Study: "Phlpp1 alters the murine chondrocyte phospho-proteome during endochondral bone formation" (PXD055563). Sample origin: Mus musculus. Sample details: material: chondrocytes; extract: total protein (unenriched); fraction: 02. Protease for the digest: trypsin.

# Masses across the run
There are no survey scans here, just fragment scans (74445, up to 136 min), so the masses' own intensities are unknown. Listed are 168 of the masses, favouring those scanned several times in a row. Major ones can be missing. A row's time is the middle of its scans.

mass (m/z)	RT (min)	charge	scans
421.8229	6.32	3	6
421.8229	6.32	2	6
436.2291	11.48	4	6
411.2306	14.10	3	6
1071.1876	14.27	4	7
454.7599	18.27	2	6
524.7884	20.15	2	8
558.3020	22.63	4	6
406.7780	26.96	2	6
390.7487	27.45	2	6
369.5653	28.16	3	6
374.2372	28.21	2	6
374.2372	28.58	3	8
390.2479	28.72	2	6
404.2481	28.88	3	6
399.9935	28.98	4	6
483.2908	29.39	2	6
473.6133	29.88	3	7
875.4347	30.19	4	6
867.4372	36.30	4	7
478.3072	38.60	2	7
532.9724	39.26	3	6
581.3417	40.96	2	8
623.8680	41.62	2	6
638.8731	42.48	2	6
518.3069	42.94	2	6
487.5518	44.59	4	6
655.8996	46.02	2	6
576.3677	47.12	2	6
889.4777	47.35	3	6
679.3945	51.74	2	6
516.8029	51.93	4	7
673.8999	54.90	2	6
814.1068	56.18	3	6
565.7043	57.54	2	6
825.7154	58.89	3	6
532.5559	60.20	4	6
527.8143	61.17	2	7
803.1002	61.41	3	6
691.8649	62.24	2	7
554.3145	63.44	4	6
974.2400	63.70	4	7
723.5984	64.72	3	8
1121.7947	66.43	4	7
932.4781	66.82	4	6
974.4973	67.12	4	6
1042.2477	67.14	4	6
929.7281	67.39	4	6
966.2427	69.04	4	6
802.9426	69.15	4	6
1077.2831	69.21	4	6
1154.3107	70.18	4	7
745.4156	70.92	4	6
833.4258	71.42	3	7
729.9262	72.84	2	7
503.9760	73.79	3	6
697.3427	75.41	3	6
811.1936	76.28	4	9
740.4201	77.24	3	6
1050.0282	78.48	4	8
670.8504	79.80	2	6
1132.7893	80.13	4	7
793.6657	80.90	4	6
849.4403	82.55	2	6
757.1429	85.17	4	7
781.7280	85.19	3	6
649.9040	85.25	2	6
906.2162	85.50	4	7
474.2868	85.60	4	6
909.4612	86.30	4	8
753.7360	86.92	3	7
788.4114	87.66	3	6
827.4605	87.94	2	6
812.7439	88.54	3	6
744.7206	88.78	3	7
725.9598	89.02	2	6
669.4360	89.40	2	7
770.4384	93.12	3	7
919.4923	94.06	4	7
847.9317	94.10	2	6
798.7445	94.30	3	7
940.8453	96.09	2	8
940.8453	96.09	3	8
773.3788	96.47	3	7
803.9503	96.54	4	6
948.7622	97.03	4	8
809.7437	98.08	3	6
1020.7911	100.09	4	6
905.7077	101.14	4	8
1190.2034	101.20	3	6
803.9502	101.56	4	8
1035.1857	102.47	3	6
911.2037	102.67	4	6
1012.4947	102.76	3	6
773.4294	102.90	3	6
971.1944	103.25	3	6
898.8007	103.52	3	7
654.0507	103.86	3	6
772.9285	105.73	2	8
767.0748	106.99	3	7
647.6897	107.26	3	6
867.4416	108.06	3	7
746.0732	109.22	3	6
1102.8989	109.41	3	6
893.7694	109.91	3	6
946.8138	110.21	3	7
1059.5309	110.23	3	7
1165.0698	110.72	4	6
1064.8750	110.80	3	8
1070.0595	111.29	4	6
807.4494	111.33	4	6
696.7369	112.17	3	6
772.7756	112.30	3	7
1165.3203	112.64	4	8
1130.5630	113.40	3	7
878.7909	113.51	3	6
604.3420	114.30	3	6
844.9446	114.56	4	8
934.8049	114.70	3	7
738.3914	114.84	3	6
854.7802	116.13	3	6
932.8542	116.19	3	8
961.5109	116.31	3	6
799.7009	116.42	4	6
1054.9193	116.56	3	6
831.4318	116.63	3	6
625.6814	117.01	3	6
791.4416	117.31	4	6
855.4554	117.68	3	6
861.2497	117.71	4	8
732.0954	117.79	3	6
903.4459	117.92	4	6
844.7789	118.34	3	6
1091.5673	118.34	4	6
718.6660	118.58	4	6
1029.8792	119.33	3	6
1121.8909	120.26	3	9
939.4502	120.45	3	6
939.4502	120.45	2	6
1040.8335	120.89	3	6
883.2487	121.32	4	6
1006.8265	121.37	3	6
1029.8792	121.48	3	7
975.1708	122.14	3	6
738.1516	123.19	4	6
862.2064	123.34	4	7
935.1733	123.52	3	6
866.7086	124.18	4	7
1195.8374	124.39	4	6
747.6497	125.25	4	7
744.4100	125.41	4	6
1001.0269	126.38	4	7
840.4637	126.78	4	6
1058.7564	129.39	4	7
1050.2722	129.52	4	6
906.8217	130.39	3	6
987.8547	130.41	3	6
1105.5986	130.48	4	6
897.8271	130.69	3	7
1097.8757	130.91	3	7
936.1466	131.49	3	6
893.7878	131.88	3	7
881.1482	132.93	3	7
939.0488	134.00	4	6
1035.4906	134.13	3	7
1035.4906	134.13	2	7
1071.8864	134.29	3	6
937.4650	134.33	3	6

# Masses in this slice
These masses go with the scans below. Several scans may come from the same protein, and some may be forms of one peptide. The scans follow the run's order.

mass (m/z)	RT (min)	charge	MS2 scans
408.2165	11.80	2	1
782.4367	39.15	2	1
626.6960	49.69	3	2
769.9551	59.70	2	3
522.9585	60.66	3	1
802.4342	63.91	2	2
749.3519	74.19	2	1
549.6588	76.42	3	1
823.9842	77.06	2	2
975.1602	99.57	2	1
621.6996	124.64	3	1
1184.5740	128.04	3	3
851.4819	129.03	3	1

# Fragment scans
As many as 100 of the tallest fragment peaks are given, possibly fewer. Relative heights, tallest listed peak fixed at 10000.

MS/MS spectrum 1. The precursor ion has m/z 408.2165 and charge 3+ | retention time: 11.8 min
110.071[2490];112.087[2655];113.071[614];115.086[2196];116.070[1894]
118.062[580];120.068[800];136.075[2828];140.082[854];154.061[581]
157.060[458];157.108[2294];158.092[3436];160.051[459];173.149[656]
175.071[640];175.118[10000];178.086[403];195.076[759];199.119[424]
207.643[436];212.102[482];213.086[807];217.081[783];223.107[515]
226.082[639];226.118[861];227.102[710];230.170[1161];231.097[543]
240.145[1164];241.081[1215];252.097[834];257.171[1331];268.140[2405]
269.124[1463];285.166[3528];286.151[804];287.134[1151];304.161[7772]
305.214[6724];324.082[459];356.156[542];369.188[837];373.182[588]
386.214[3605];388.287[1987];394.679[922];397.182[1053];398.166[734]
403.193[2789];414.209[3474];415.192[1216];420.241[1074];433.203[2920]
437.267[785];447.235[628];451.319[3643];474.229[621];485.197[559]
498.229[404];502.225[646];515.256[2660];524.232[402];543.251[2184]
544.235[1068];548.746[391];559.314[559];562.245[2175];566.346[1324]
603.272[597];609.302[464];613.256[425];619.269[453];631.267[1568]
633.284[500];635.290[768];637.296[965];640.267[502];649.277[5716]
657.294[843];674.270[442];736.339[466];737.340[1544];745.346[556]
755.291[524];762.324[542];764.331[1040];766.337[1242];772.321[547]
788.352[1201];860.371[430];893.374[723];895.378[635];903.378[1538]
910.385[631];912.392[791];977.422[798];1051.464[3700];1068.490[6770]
Possible identities:
1. RQEENDK(+304.21), probability 0.98
Peak annotations: y1 = 451.319, y2 = 566.346, b2 = 285.166, b3 = 414.209, b4 = 543.251, b5 = 657.294, b6 = 772.321, b2-NH3 = 268.140, b3-NH3 = 397.182, b5-NH3 = 640.267, b6-NH3 = 755.291, a2 = 257.171, a3 = 386.214, a4 = 515.256, imm(R-NH3) = 112.087, whole tag = 305.214

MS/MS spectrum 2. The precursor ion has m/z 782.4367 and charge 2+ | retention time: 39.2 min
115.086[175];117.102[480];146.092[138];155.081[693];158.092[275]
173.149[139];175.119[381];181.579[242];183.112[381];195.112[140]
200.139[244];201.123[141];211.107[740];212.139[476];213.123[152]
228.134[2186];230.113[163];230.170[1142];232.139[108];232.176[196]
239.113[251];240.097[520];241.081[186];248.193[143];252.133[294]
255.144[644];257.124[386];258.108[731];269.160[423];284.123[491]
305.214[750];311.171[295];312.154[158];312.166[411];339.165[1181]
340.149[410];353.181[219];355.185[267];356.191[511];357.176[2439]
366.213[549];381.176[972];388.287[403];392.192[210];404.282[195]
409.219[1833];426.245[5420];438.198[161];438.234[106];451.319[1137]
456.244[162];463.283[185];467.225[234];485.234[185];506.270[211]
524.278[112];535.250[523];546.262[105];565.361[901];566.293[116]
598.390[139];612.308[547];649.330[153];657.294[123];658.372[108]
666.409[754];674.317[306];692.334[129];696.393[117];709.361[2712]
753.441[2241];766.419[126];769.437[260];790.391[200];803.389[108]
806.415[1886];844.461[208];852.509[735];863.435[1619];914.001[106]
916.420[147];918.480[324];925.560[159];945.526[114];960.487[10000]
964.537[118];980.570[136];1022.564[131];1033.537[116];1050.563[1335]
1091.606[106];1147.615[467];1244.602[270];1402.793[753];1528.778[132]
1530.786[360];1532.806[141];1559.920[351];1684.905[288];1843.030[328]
Possible identities:
1. VQEVQQVSTNK(+304.21), probability 0.99
Peak annotations: y1 = 451.319, y2 = 565.361, y3 = 666.409, y4 = 753.441, y5 = 852.509, y6 = 980.570, b2 = 228.134, b3 = 357.176, b4 = 456.244, y7-NH3 = 1091.606, b2-NH3 = 211.107, b3-H2O = 339.165, b3-NH3 = 340.149, b4-H2O = 438.234, b5-H2O = 566.293, a2 = 200.139, internal-VQQ = 356.191, internal-QEVQ = 485.234, whole tag = 305.214

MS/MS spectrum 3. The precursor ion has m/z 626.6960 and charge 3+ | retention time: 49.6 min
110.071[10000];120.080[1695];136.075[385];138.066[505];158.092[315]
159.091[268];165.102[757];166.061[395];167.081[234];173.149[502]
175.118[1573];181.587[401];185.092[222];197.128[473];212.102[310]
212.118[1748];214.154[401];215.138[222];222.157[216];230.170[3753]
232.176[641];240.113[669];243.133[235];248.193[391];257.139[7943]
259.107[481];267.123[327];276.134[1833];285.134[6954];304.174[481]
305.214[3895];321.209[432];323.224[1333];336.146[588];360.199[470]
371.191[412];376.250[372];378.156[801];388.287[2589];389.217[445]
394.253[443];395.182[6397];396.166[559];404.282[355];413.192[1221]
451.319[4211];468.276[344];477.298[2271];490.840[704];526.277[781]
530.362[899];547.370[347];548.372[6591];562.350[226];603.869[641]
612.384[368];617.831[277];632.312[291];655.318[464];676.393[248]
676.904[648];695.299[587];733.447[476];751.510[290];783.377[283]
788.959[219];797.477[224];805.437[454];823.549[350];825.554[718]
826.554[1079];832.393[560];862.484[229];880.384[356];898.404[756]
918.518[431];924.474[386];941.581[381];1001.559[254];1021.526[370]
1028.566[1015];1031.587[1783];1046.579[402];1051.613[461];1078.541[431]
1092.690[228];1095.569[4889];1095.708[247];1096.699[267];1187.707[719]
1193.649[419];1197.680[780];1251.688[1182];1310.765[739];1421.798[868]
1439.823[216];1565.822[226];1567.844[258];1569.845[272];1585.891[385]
Possible identities:
1. HFQLEQDK(+304.21)PK(+304.21), probability 0.99
Peak annotations: y1 = 451.319, y2 = 548.372, y3 2+ = 490.840, y4 = 1095.708, y5 2+ = 612.384, y6 2+ = 676.904, y7 2+ = 733.447, y8 2+ = 797.477, b2 = 285.134, b3 = 413.192, b4 = 526.277, b5 = 655.318, b6 = 783.377, b7 = 898.404, y2-H2O = 530.362, y5-NH3 2+ = 603.869, y8-NH3 2+ = 788.959, b2-H2O = 267.123, b3-H2O = 395.182, b3-NH3 = 396.166, a2 = 257.139, internal-LE-CO = 215.138, internal-LE = 243.133, internal-FQ = 276.134, internal-QLE = 371.191, internal-FQL = 389.217, internal-QDK(+304.21) = 676.393, internal-EQDK(+304.21) = 805.437, imm(H) = 110.071, imm(F) = 120.080, whole tag = 305.214

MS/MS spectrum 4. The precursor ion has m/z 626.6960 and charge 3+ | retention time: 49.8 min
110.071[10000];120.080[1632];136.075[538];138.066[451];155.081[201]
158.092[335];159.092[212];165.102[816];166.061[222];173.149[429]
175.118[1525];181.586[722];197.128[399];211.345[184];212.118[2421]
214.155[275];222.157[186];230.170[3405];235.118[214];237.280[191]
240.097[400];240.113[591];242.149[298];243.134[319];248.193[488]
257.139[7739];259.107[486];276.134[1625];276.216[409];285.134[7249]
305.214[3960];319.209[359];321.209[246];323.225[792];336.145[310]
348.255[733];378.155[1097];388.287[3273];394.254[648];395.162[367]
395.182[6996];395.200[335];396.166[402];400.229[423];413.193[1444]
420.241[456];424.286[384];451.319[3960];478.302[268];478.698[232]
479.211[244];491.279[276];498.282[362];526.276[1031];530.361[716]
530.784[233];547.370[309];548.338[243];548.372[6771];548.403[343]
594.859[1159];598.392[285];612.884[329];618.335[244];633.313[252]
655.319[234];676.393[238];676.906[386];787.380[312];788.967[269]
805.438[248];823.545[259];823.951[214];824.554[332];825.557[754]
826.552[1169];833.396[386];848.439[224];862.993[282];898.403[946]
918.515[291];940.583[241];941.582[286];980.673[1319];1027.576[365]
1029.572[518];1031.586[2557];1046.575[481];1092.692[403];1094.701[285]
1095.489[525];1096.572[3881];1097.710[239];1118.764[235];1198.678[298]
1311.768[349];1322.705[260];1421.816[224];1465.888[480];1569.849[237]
Same precursor as scan 3 and at about the same time. Shared peaks include that scan's b2, b3, b4, b5, b7, y1, y2 and y6 2+.
Possible identities:
1. HFQLEQDK(+304.21)PK(+304.21), probability 0.99
Peak annotations: y1 = 451.319, y2 = 548.372, y3 = 980.673, y6 2+ = 676.906, y7 = 1465.888, b2 = 285.134, b3 = 413.193, b4 = 526.276, b5 = 655.319, b7 = 898.403, y2-H2O = 530.361, y8-NH3 2+ = 788.967, b3-H2O = 395.182, b3-NH3 = 396.166, a2 = 257.139, a4 = 498.282, internal-QL-CO = 214.155, internal-QL = 242.149, internal-LE = 243.134, internal-FQ = 276.134, internal-DK(+304.21) = 548.338, internal-QDK(+304.21) = 676.393, internal-EQDK(+304.21) = 805.438, imm(H) = 110.071, imm(F) = 120.080, whole tag = 305.214

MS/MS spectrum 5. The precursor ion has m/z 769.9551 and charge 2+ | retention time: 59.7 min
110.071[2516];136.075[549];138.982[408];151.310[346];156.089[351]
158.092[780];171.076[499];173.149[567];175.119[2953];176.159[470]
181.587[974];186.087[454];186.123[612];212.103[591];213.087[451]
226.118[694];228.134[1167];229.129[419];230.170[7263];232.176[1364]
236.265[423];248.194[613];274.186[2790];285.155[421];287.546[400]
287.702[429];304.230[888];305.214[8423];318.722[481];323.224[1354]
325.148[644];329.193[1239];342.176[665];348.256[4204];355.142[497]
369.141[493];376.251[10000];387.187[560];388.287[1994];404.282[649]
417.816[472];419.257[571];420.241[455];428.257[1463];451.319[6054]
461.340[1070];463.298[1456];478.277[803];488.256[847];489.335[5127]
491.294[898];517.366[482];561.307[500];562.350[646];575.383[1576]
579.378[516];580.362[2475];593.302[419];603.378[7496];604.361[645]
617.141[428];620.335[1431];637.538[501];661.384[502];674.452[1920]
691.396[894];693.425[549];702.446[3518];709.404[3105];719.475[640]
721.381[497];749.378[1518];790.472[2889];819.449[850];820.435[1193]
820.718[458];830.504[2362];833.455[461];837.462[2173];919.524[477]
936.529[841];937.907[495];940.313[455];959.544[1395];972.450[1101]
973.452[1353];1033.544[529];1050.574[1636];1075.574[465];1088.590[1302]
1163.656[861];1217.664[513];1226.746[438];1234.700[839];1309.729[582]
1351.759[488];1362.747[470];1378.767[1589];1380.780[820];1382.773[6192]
Possible identities:
1. (+304.21)-AINVQEEK(+304.21), probability 0.99
Peak annotations: y1 = 451.319, y2 = 580.362, y3 = 709.404, y4 = 837.462, y5 = 936.529, y6 = 1050.574, y7 = 1163.656, b1 = 376.251, b2 = 489.335, b3 = 603.378, b4 = 702.446, b5 = 830.504, b6 = 959.544, b7 = 1088.590, y2-H2O = 562.350, y3-H2O = 691.396, y4-H2O = 819.449, y4-NH3 = 820.435, y6-NH3 = 1033.544, a1 = 348.256, a2 = 461.340, a3 = 575.383, a4 = 674.452, internal-IN = 228.134, internal-NVQ = 342.176, whole tag = 305.214

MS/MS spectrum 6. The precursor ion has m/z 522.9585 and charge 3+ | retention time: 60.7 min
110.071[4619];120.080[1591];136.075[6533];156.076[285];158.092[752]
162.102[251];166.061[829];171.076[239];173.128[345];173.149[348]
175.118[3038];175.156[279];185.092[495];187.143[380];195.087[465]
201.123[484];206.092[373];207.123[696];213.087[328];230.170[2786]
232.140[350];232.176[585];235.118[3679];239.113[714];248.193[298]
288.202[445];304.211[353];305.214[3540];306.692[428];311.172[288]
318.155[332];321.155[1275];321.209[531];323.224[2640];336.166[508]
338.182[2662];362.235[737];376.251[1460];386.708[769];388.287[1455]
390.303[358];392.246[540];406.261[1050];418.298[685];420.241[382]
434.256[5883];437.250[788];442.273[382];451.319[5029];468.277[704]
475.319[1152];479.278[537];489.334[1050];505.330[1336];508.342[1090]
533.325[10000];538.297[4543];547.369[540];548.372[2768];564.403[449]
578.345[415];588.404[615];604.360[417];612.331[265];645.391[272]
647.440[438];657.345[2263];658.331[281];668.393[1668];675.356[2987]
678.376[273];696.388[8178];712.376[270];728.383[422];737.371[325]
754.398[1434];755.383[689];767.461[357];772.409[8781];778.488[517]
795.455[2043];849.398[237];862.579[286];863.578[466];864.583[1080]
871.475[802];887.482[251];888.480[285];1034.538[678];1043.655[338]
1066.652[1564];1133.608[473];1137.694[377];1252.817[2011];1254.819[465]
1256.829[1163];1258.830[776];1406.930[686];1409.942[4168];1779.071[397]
Possible identities:
1. (+304.21)-EVYVPHTVYR, probability 0.99
Peak annotations: y1 = 175.118, y2 = 338.182, y3 = 437.250, y4 = 538.297, y5 = 675.356, y6 = 772.409, y6 2+ = 386.708, y7 = 871.475, y8 = 1034.538, y9 = 1133.608, b1 = 434.256, b2 = 533.325, b3 = 696.388, b4 = 795.455, y1-NH3 = 158.092, y2-NH3 = 321.155, y5-H2O = 657.345, y5-NH3 = 658.331, y6-H2O = 754.398, y6-NH3 = 755.383, b3-H2O = 678.376, a1 = 406.261, a2 = 505.330, a3 = 668.393, a4 = 767.461, internal-TV-CO = 173.128, internal-TV = 201.123, internal-PH-CO = 207.123, internal-PH = 235.118, internal-HT = 239.113, internal-PHT-H2O = 318.155, internal-PHT = 336.166, imm(H) = 110.071, imm(Y) = 136.075, whole tag = 305.214

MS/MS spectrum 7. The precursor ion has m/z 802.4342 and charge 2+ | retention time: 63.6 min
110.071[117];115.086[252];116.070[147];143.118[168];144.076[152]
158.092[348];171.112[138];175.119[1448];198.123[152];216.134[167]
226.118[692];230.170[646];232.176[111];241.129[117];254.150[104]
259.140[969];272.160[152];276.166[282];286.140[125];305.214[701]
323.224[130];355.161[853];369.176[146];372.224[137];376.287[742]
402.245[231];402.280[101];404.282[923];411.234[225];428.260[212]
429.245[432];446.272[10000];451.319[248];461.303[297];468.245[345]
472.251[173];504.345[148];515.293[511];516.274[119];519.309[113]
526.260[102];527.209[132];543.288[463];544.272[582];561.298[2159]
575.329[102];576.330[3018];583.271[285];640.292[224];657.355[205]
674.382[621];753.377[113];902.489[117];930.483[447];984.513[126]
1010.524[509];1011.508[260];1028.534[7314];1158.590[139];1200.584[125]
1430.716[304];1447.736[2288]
Possible identities:
1. (+304.21)-VGDPQELN(+0.98)GITR, probability 0.99
Peak annotations: y1 = 175.119, y2 = 276.166, y4 = 446.272, y5 = 561.298, y6 = 674.382, y9 = 1028.534, y11 = 1200.584, b1 = 404.282, b2 = 461.303, b3 = 576.330, b6 = 930.483, b8 = 1158.590, y1-NH3 = 158.092, y2-NH3 = 259.140, y3-NH3 = 372.224, y4-H2O = 428.260, y4-NH3 = 429.245, y5-H2O = 543.288, y5-NH3 = 544.272, y6-NH3 = 657.355, y9-H2O = 1010.524, y9-NH3 = 1011.508, a1 = 376.287, a6 = 902.489, internal-GI-CO = 143.118, internal-GI = 171.112, internal-PQ-CO = 198.123, internal-PQ = 226.118, internal-GIT-H2O = 254.150, internal-GIT = 272.160, internal-LN(+0.98)G = 286.140, internal-PQE = 355.161, internal-PQEL = 468.245, internal-PQELN(+0.98) = 583.271, internal-PQELN(+0.98)G = 640.292, whole tag = 305.214

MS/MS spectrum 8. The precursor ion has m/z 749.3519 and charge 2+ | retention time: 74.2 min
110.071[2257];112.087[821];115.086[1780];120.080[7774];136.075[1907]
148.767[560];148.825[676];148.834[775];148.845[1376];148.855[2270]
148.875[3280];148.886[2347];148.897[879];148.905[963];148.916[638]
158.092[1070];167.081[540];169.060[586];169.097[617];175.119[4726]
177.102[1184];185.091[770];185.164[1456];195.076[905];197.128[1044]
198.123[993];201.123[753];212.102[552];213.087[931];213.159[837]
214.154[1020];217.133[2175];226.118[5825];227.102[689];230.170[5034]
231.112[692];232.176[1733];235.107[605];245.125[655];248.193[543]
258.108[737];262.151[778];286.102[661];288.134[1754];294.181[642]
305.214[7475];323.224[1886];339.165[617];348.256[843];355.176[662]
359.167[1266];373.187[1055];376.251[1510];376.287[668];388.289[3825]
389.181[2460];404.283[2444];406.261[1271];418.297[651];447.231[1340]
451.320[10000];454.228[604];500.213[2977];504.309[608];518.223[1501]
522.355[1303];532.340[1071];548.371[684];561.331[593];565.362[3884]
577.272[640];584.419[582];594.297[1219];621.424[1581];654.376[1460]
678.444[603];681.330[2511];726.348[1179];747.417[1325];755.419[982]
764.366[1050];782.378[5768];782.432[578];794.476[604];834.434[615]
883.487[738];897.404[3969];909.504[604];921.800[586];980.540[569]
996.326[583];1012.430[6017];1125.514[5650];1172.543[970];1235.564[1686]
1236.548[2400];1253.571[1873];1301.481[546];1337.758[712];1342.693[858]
Possible identities:
1. FPQLDDTSFANSR, probability 0.99
Peak annotations: y1 = 175.119, y2 = 262.151, y4 = 447.231, y5 = 594.297, y6 = 681.330, y7 = 782.378, y8 = 897.404, y9 = 1012.430, y10 = 1125.514, y11 = 1253.571, b2 = 245.125, b3 = 373.187, b11 = 1236.548, y1-NH3 = 158.092, y3-NH3 = 359.167, y5-NH3 = 577.272, y7-H2O = 764.366, y11-H2O = 1235.564, b3-H2O = 355.176, a2 = 217.133, internal-PQLD = 454.228, imm(R-NH3) = 112.087, imm(F) = 120.080

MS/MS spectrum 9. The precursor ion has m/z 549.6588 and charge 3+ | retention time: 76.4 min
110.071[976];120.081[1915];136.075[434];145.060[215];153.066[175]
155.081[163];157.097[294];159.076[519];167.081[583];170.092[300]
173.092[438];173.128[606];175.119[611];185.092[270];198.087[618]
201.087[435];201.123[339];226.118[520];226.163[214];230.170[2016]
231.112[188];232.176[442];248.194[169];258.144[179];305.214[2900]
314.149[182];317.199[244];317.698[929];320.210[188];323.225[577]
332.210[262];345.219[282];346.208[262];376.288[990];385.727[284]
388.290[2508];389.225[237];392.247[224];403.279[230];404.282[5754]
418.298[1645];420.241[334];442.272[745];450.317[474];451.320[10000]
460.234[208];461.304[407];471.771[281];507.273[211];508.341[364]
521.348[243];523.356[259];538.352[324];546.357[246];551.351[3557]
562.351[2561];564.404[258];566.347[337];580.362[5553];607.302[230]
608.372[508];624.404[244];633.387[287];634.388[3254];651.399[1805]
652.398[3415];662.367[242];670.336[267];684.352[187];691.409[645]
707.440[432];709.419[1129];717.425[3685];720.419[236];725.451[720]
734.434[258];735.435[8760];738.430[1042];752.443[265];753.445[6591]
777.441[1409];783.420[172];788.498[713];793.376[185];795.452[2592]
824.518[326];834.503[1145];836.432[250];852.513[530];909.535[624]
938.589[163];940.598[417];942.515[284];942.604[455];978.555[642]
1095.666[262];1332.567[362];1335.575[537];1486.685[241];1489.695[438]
Possible identities:
1. (+304.21)-VFTTVGSAEK(+304.21), probability 0.99
Peak annotations: y1 = 451.320, y1 2+ = 226.163, y2 = 580.362, y3 = 651.399, y4 = 738.430, y5 = 795.452, b1 = 404.282, b2 = 551.351, b3 = 652.398, b4 = 753.445, b5 = 852.513, b6 = 909.535, y2-H2O = 562.351, y3-H2O = 633.387, y3-H2O 2+ = 317.199, y4-H2O = 720.419, y5-H2O = 777.441, y5-H2O 2+ = 389.225, b3-H2O = 634.388, b4-H2O = 735.435, b5-H2O = 834.503, b7-H2O = 978.555, a1 = 376.288, a2 = 523.356, a3 = 624.404, a4 = 725.451, a5 = 824.518, internal-GS = 145.060, internal-VG = 157.097, internal-SA = 159.076, internal-AE-CO = 173.092, internal-TV-CO = 173.128, internal-AE = 201.087, internal-TV = 201.123, internal-TVG = 258.144, imm(F) = 120.081, whole tag = 305.214

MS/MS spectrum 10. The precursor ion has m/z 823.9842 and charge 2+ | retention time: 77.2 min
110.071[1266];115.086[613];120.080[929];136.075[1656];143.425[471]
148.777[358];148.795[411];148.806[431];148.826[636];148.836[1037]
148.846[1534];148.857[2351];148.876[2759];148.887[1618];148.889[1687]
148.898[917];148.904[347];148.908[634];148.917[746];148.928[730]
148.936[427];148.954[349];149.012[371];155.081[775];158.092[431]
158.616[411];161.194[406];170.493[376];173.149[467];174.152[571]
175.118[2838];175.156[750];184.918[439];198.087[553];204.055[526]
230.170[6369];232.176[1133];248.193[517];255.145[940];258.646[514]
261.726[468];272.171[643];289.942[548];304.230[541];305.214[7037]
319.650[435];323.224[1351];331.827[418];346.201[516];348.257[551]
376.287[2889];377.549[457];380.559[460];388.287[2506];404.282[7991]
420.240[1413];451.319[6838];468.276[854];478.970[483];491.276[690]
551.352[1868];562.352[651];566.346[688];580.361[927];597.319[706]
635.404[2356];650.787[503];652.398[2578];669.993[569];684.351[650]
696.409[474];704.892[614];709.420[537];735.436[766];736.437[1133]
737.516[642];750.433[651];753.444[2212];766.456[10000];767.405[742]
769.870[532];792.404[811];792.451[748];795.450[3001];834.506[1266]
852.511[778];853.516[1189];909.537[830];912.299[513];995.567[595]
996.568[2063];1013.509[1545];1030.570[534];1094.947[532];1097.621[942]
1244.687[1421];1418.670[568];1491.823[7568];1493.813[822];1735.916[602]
The same neutral mass as scan 9, at another charge. The peaks in common include that scan's b2, b3, b4, b5, b6, y1, y2 and y5.
Possible identities:
1. (+304.21)-VFTTVGSAEK(+304.21), probability 0.99
Peak annotations: y1 = 451.319, y2 = 580.361, y5 = 795.450, y7 = 995.567, b1 = 404.282, b2 = 551.352, b3 = 652.398, b4 = 753.444, b5 = 852.511, b6 = 909.537, b7 = 996.568, y2-H2O = 562.352, b4-H2O = 735.436, b5-H2O = 834.506, a1 = 376.287, imm(F) = 120.080, whole tag = 305.214

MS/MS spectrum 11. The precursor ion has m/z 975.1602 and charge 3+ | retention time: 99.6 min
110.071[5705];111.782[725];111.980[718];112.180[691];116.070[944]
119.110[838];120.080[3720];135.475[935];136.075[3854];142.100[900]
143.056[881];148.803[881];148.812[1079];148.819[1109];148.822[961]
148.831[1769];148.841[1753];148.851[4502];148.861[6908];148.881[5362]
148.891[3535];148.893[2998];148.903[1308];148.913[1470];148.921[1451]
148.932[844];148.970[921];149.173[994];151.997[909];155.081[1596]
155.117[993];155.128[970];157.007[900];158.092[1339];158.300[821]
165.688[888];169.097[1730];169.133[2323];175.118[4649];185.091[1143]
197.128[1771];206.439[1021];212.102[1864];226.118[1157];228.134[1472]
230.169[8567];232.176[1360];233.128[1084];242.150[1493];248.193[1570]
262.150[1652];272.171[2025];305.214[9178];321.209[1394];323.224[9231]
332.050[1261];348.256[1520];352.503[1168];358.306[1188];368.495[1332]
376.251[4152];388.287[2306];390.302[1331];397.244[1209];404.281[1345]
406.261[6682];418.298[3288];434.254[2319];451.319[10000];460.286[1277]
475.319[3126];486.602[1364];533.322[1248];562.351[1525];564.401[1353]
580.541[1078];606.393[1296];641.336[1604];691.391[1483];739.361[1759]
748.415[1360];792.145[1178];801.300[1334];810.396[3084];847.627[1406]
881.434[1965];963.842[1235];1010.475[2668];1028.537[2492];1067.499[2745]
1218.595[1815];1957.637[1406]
Possible identities:
1. (+304.21)-ESSMAAEGPVVLYQEPQLDDATLR, probability 0.90
Peak annotations: y1 = 175.118, y4 = 460.286, y9 = 1028.537, b1 = 434.254, b4 = 739.361, b5 = 810.396, b6 = 881.434, b7 = 1010.475, b8 = 1067.499, y1-NH3 = 158.092, a1 = 406.261, imm(Y) = 136.075, whole tag = 305.214

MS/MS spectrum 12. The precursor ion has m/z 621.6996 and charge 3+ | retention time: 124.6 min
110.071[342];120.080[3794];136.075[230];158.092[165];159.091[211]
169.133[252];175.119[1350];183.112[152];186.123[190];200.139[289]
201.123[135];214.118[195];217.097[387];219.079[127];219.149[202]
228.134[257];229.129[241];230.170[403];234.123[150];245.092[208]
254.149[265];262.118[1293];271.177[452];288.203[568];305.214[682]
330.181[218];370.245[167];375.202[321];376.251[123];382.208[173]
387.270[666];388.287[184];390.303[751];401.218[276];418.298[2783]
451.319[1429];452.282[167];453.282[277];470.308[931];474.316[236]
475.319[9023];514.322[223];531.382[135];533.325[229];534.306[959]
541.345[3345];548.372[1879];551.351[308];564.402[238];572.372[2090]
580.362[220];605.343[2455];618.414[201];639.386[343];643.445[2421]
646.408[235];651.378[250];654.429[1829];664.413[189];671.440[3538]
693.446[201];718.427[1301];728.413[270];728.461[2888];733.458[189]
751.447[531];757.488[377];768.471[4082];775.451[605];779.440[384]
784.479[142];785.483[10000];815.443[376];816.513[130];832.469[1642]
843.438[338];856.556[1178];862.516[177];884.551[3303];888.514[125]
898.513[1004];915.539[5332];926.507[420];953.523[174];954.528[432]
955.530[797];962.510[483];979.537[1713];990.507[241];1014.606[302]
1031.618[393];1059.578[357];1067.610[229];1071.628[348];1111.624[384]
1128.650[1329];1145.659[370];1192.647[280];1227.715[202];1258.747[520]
Possible identities:
1. (+304.21)-LGPVGGVFNLAM(+15.99)VLR, probability 0.99
Peak annotations: y1 = 175.119, y2 = 288.203, y3 = 387.270, y4 = 534.306, y5 = 605.343, y6 = 718.427, y7 = 832.469, y8 = 979.537, y11 = 1192.647, b1 = 418.298, b2 = 475.319, b3 = 572.372, b4 = 671.440, b5 = 728.461, b6 = 785.483, b7 = 884.551, b8 = 1031.618, b9 = 1145.659, b10 = 1258.747, y1-NH3 = 158.092, y2-NH3 = 271.177, y3-NH3 = 370.245, y4-CH4SO = 470.308, y5-CH4SO = 541.345, y6-CH4SO = 654.429, y7-CH4SO = 768.471, y7-NH3 = 815.443, y8-CH4SO = 915.539, y8-NH3 = 962.510, y9-CH4SO = 1014.606, y10-CH4SO = 1071.628, y11-CH4SO = 1128.650, y12-CH4SO = 1227.715, a1 = 390.303, a4 = 643.445, a6 = 757.488, a7 = 856.556, internal-NL-CO = 200.139, internal-VGG = 214.118, internal-AM(+15.99) = 219.079, internal-NL = 228.134, internal-FN-CO = 234.123, internal-GPV = 254.149, internal-FN = 262.118, internal-FNL = 375.202, imm(F) = 120.080, whole tag = 305.214

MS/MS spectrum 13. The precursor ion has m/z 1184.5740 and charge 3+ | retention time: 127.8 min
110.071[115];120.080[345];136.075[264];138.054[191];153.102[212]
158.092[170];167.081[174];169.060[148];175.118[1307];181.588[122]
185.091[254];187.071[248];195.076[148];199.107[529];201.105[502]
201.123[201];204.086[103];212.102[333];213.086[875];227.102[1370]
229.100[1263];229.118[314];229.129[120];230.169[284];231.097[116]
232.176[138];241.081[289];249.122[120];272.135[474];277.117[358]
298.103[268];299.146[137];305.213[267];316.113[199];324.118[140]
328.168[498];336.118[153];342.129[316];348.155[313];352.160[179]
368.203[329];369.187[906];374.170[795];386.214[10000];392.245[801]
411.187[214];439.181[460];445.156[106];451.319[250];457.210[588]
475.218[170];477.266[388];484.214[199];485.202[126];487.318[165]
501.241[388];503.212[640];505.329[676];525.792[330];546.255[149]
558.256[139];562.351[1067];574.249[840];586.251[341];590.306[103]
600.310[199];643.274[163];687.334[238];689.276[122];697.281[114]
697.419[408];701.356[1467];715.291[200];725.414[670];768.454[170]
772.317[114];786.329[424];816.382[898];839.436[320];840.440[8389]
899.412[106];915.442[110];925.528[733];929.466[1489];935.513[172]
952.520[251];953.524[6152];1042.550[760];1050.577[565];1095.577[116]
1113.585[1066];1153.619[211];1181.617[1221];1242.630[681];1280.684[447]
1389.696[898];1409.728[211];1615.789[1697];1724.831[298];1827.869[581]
Possible identities:
1. (+304.21)-SLGYDLPMVEEGEPDPEFEAILDTVDPNR, probability 0.99
Peak annotations: y1 = 175.118, y3 = 386.214, y4 = 501.241, y5 = 600.310, y6 = 701.356, y7 = 816.382, y8 = 929.466, y9 = 1042.550, y10 = 1113.585, y11 = 1242.630, y12 = 1389.696, y14 = 1615.789, y16 = 1827.869, b1 = 392.245, b2 = 505.329, b3 = 562.351, b4 = 725.414, b5 = 840.440, b6 = 953.524, b7 = 1050.577, b8 = 1181.617, b9 = 1280.684, b10 = 1409.728, b13 = 1724.831, y1-NH3 = 158.092, y2-NH3 = 272.135, y3-H2O = 368.203, y3-NH3 = 369.187, y4-NH3 = 484.214, y10-H2O = 1095.577, b2-H2O = 487.318, b6-H2O = 935.513, a4 = 697.419, a6 = 925.528, a8 = 1153.619, internal-EG-H2O = 169.060, internal-PD-CO = 185.091, internal-EG = 187.071, internal-EP-CO = 199.107, internal-PM-CO = 201.105, internal-TV = 201.123, internal-PN = 212.102, internal-PD = 213.086, internal-EP = 227.102, internal-PM = 229.100, internal-DL = 229.118, internal-EF-CO = 249.122, internal-EF = 277.117, internal-EEG-H2O = 298.103, internal-EEG = 316.113, internal-EPD-H2O = 324.118, internal-PMV = 328.168, internal-GYD = 336.118, internal-EPD = 342.129, internal-FEA = 348.155, internal-PEF = 374.170, internal-EPDP = 439.181, internal-EEGE = 445.156, internal-DLPM = 457.210, internal-PEFE = 503.212, internal-PEFEA = 574.249, internal-PMVEE = 586.251, internal-PMVEEG = 643.274, internal-PEFEAI = 687.334, internal-PDPEFE = 715.291, imm(F) = 120.080, imm(Y) = 136.075, whole tag = 305.213

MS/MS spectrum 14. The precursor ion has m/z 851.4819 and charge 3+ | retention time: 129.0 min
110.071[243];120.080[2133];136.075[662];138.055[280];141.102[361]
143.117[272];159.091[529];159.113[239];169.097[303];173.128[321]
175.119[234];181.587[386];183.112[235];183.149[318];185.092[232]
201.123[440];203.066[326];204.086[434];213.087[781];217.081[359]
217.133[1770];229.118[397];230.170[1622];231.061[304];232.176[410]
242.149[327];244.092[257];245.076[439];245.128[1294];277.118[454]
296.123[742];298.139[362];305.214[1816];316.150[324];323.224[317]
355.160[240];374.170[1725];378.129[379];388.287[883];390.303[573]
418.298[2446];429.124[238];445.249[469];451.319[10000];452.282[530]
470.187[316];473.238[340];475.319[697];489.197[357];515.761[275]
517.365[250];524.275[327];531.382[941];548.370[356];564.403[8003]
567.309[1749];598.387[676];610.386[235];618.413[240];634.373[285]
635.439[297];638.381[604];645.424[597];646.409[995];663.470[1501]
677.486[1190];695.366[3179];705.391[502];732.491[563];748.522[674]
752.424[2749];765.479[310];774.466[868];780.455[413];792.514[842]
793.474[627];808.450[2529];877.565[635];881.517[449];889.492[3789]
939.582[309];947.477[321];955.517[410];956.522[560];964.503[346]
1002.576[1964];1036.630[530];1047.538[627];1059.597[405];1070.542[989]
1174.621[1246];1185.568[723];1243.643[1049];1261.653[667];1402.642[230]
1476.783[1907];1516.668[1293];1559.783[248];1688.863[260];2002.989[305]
Possible identities:
1. (+304.21)-LLNEDLGDSLDSVEALLK(+304.21), probability 0.99
Peak annotations: y1 = 451.319, y2 = 564.403, y3 = 677.486, y4 = 748.522, y5 = 877.565, b1 = 418.298, b2 = 531.382, b3 = 645.424, b4 = 774.466, b5 = 889.492, b6 = 1002.576, b7 = 1059.597, b8 = 1174.621, b9 = 1261.653, b9-H2O = 1243.643, b12-NH3 = 1559.783, a1 = 390.303, internal-SL-CO = 173.128, internal-SL-H2O = 183.112, internal-SL = 201.123, internal-DS = 203.066, internal-ED-CO = 217.081, internal-DL = 229.118, internal-NE = 244.092, internal-ED = 245.076, internal-DSL-H2O = 298.139, internal-DSL = 316.150, whole tag = 305.214

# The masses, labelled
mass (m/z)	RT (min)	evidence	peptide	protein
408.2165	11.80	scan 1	RQEENDK(+304.21)	Sptan1
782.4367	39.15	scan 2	VQEVQQVSTNK(+304.21)	Fasn
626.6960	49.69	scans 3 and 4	HFQLEQDK(+304.21)PK(+304.21)	Fasn
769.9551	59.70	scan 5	(+304.21)-AINVQEEK(+304.21)	Sptan1
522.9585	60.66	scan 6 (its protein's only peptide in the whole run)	(+304.21)-EVYVPHTVYR	Dock8 (rests on one peptide)
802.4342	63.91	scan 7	(+304.21)-VGDPQELN(+0.98)GITR	Fasn
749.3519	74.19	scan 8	FPQLDDTSFANSR	Fasn
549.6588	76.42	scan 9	(+304.21)-VFTTVGSAEK(+304.21)	Fasn
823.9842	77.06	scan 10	(+304.21)-VFTTVGSAEK(+304.21)	Fasn
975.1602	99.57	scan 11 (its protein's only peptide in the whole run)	(+304.21)-ESSMAAEGPVVLYQEPQLDDATLR	Mtmr3 (rests on one peptide)
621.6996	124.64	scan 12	(+304.21)-LGPVGGVFNLAM(+15.99)VLR	Fasn
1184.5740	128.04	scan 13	(+304.21)-SLGYDLPMVEEGEPDPEFEAILDTVDPNR	Sptan1
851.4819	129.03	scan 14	(+304.21)-LLNEDLGDSLDSVEALLK(+304.21)	Sptan1

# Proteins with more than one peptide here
- Scans 1, 5, 13 and 14: 4 peptides of Spectrin alpha chain, non-erythrocytic 1 (Sptan1, P16546). These scans cover residues 490-507, 1493-1500, 2199-2205 and 2354-2382 of its 2472 residues.
- Scans 2, 3, 4, 7, 8, 9, 10 and 12: 6 peptides of Fatty acid synthase (Fasn, P19096). These scans cover residues 299-310, 479-489, 1509-1518, 1688-1697, 1705-1717 and 1955-1969 of its 2504 residues.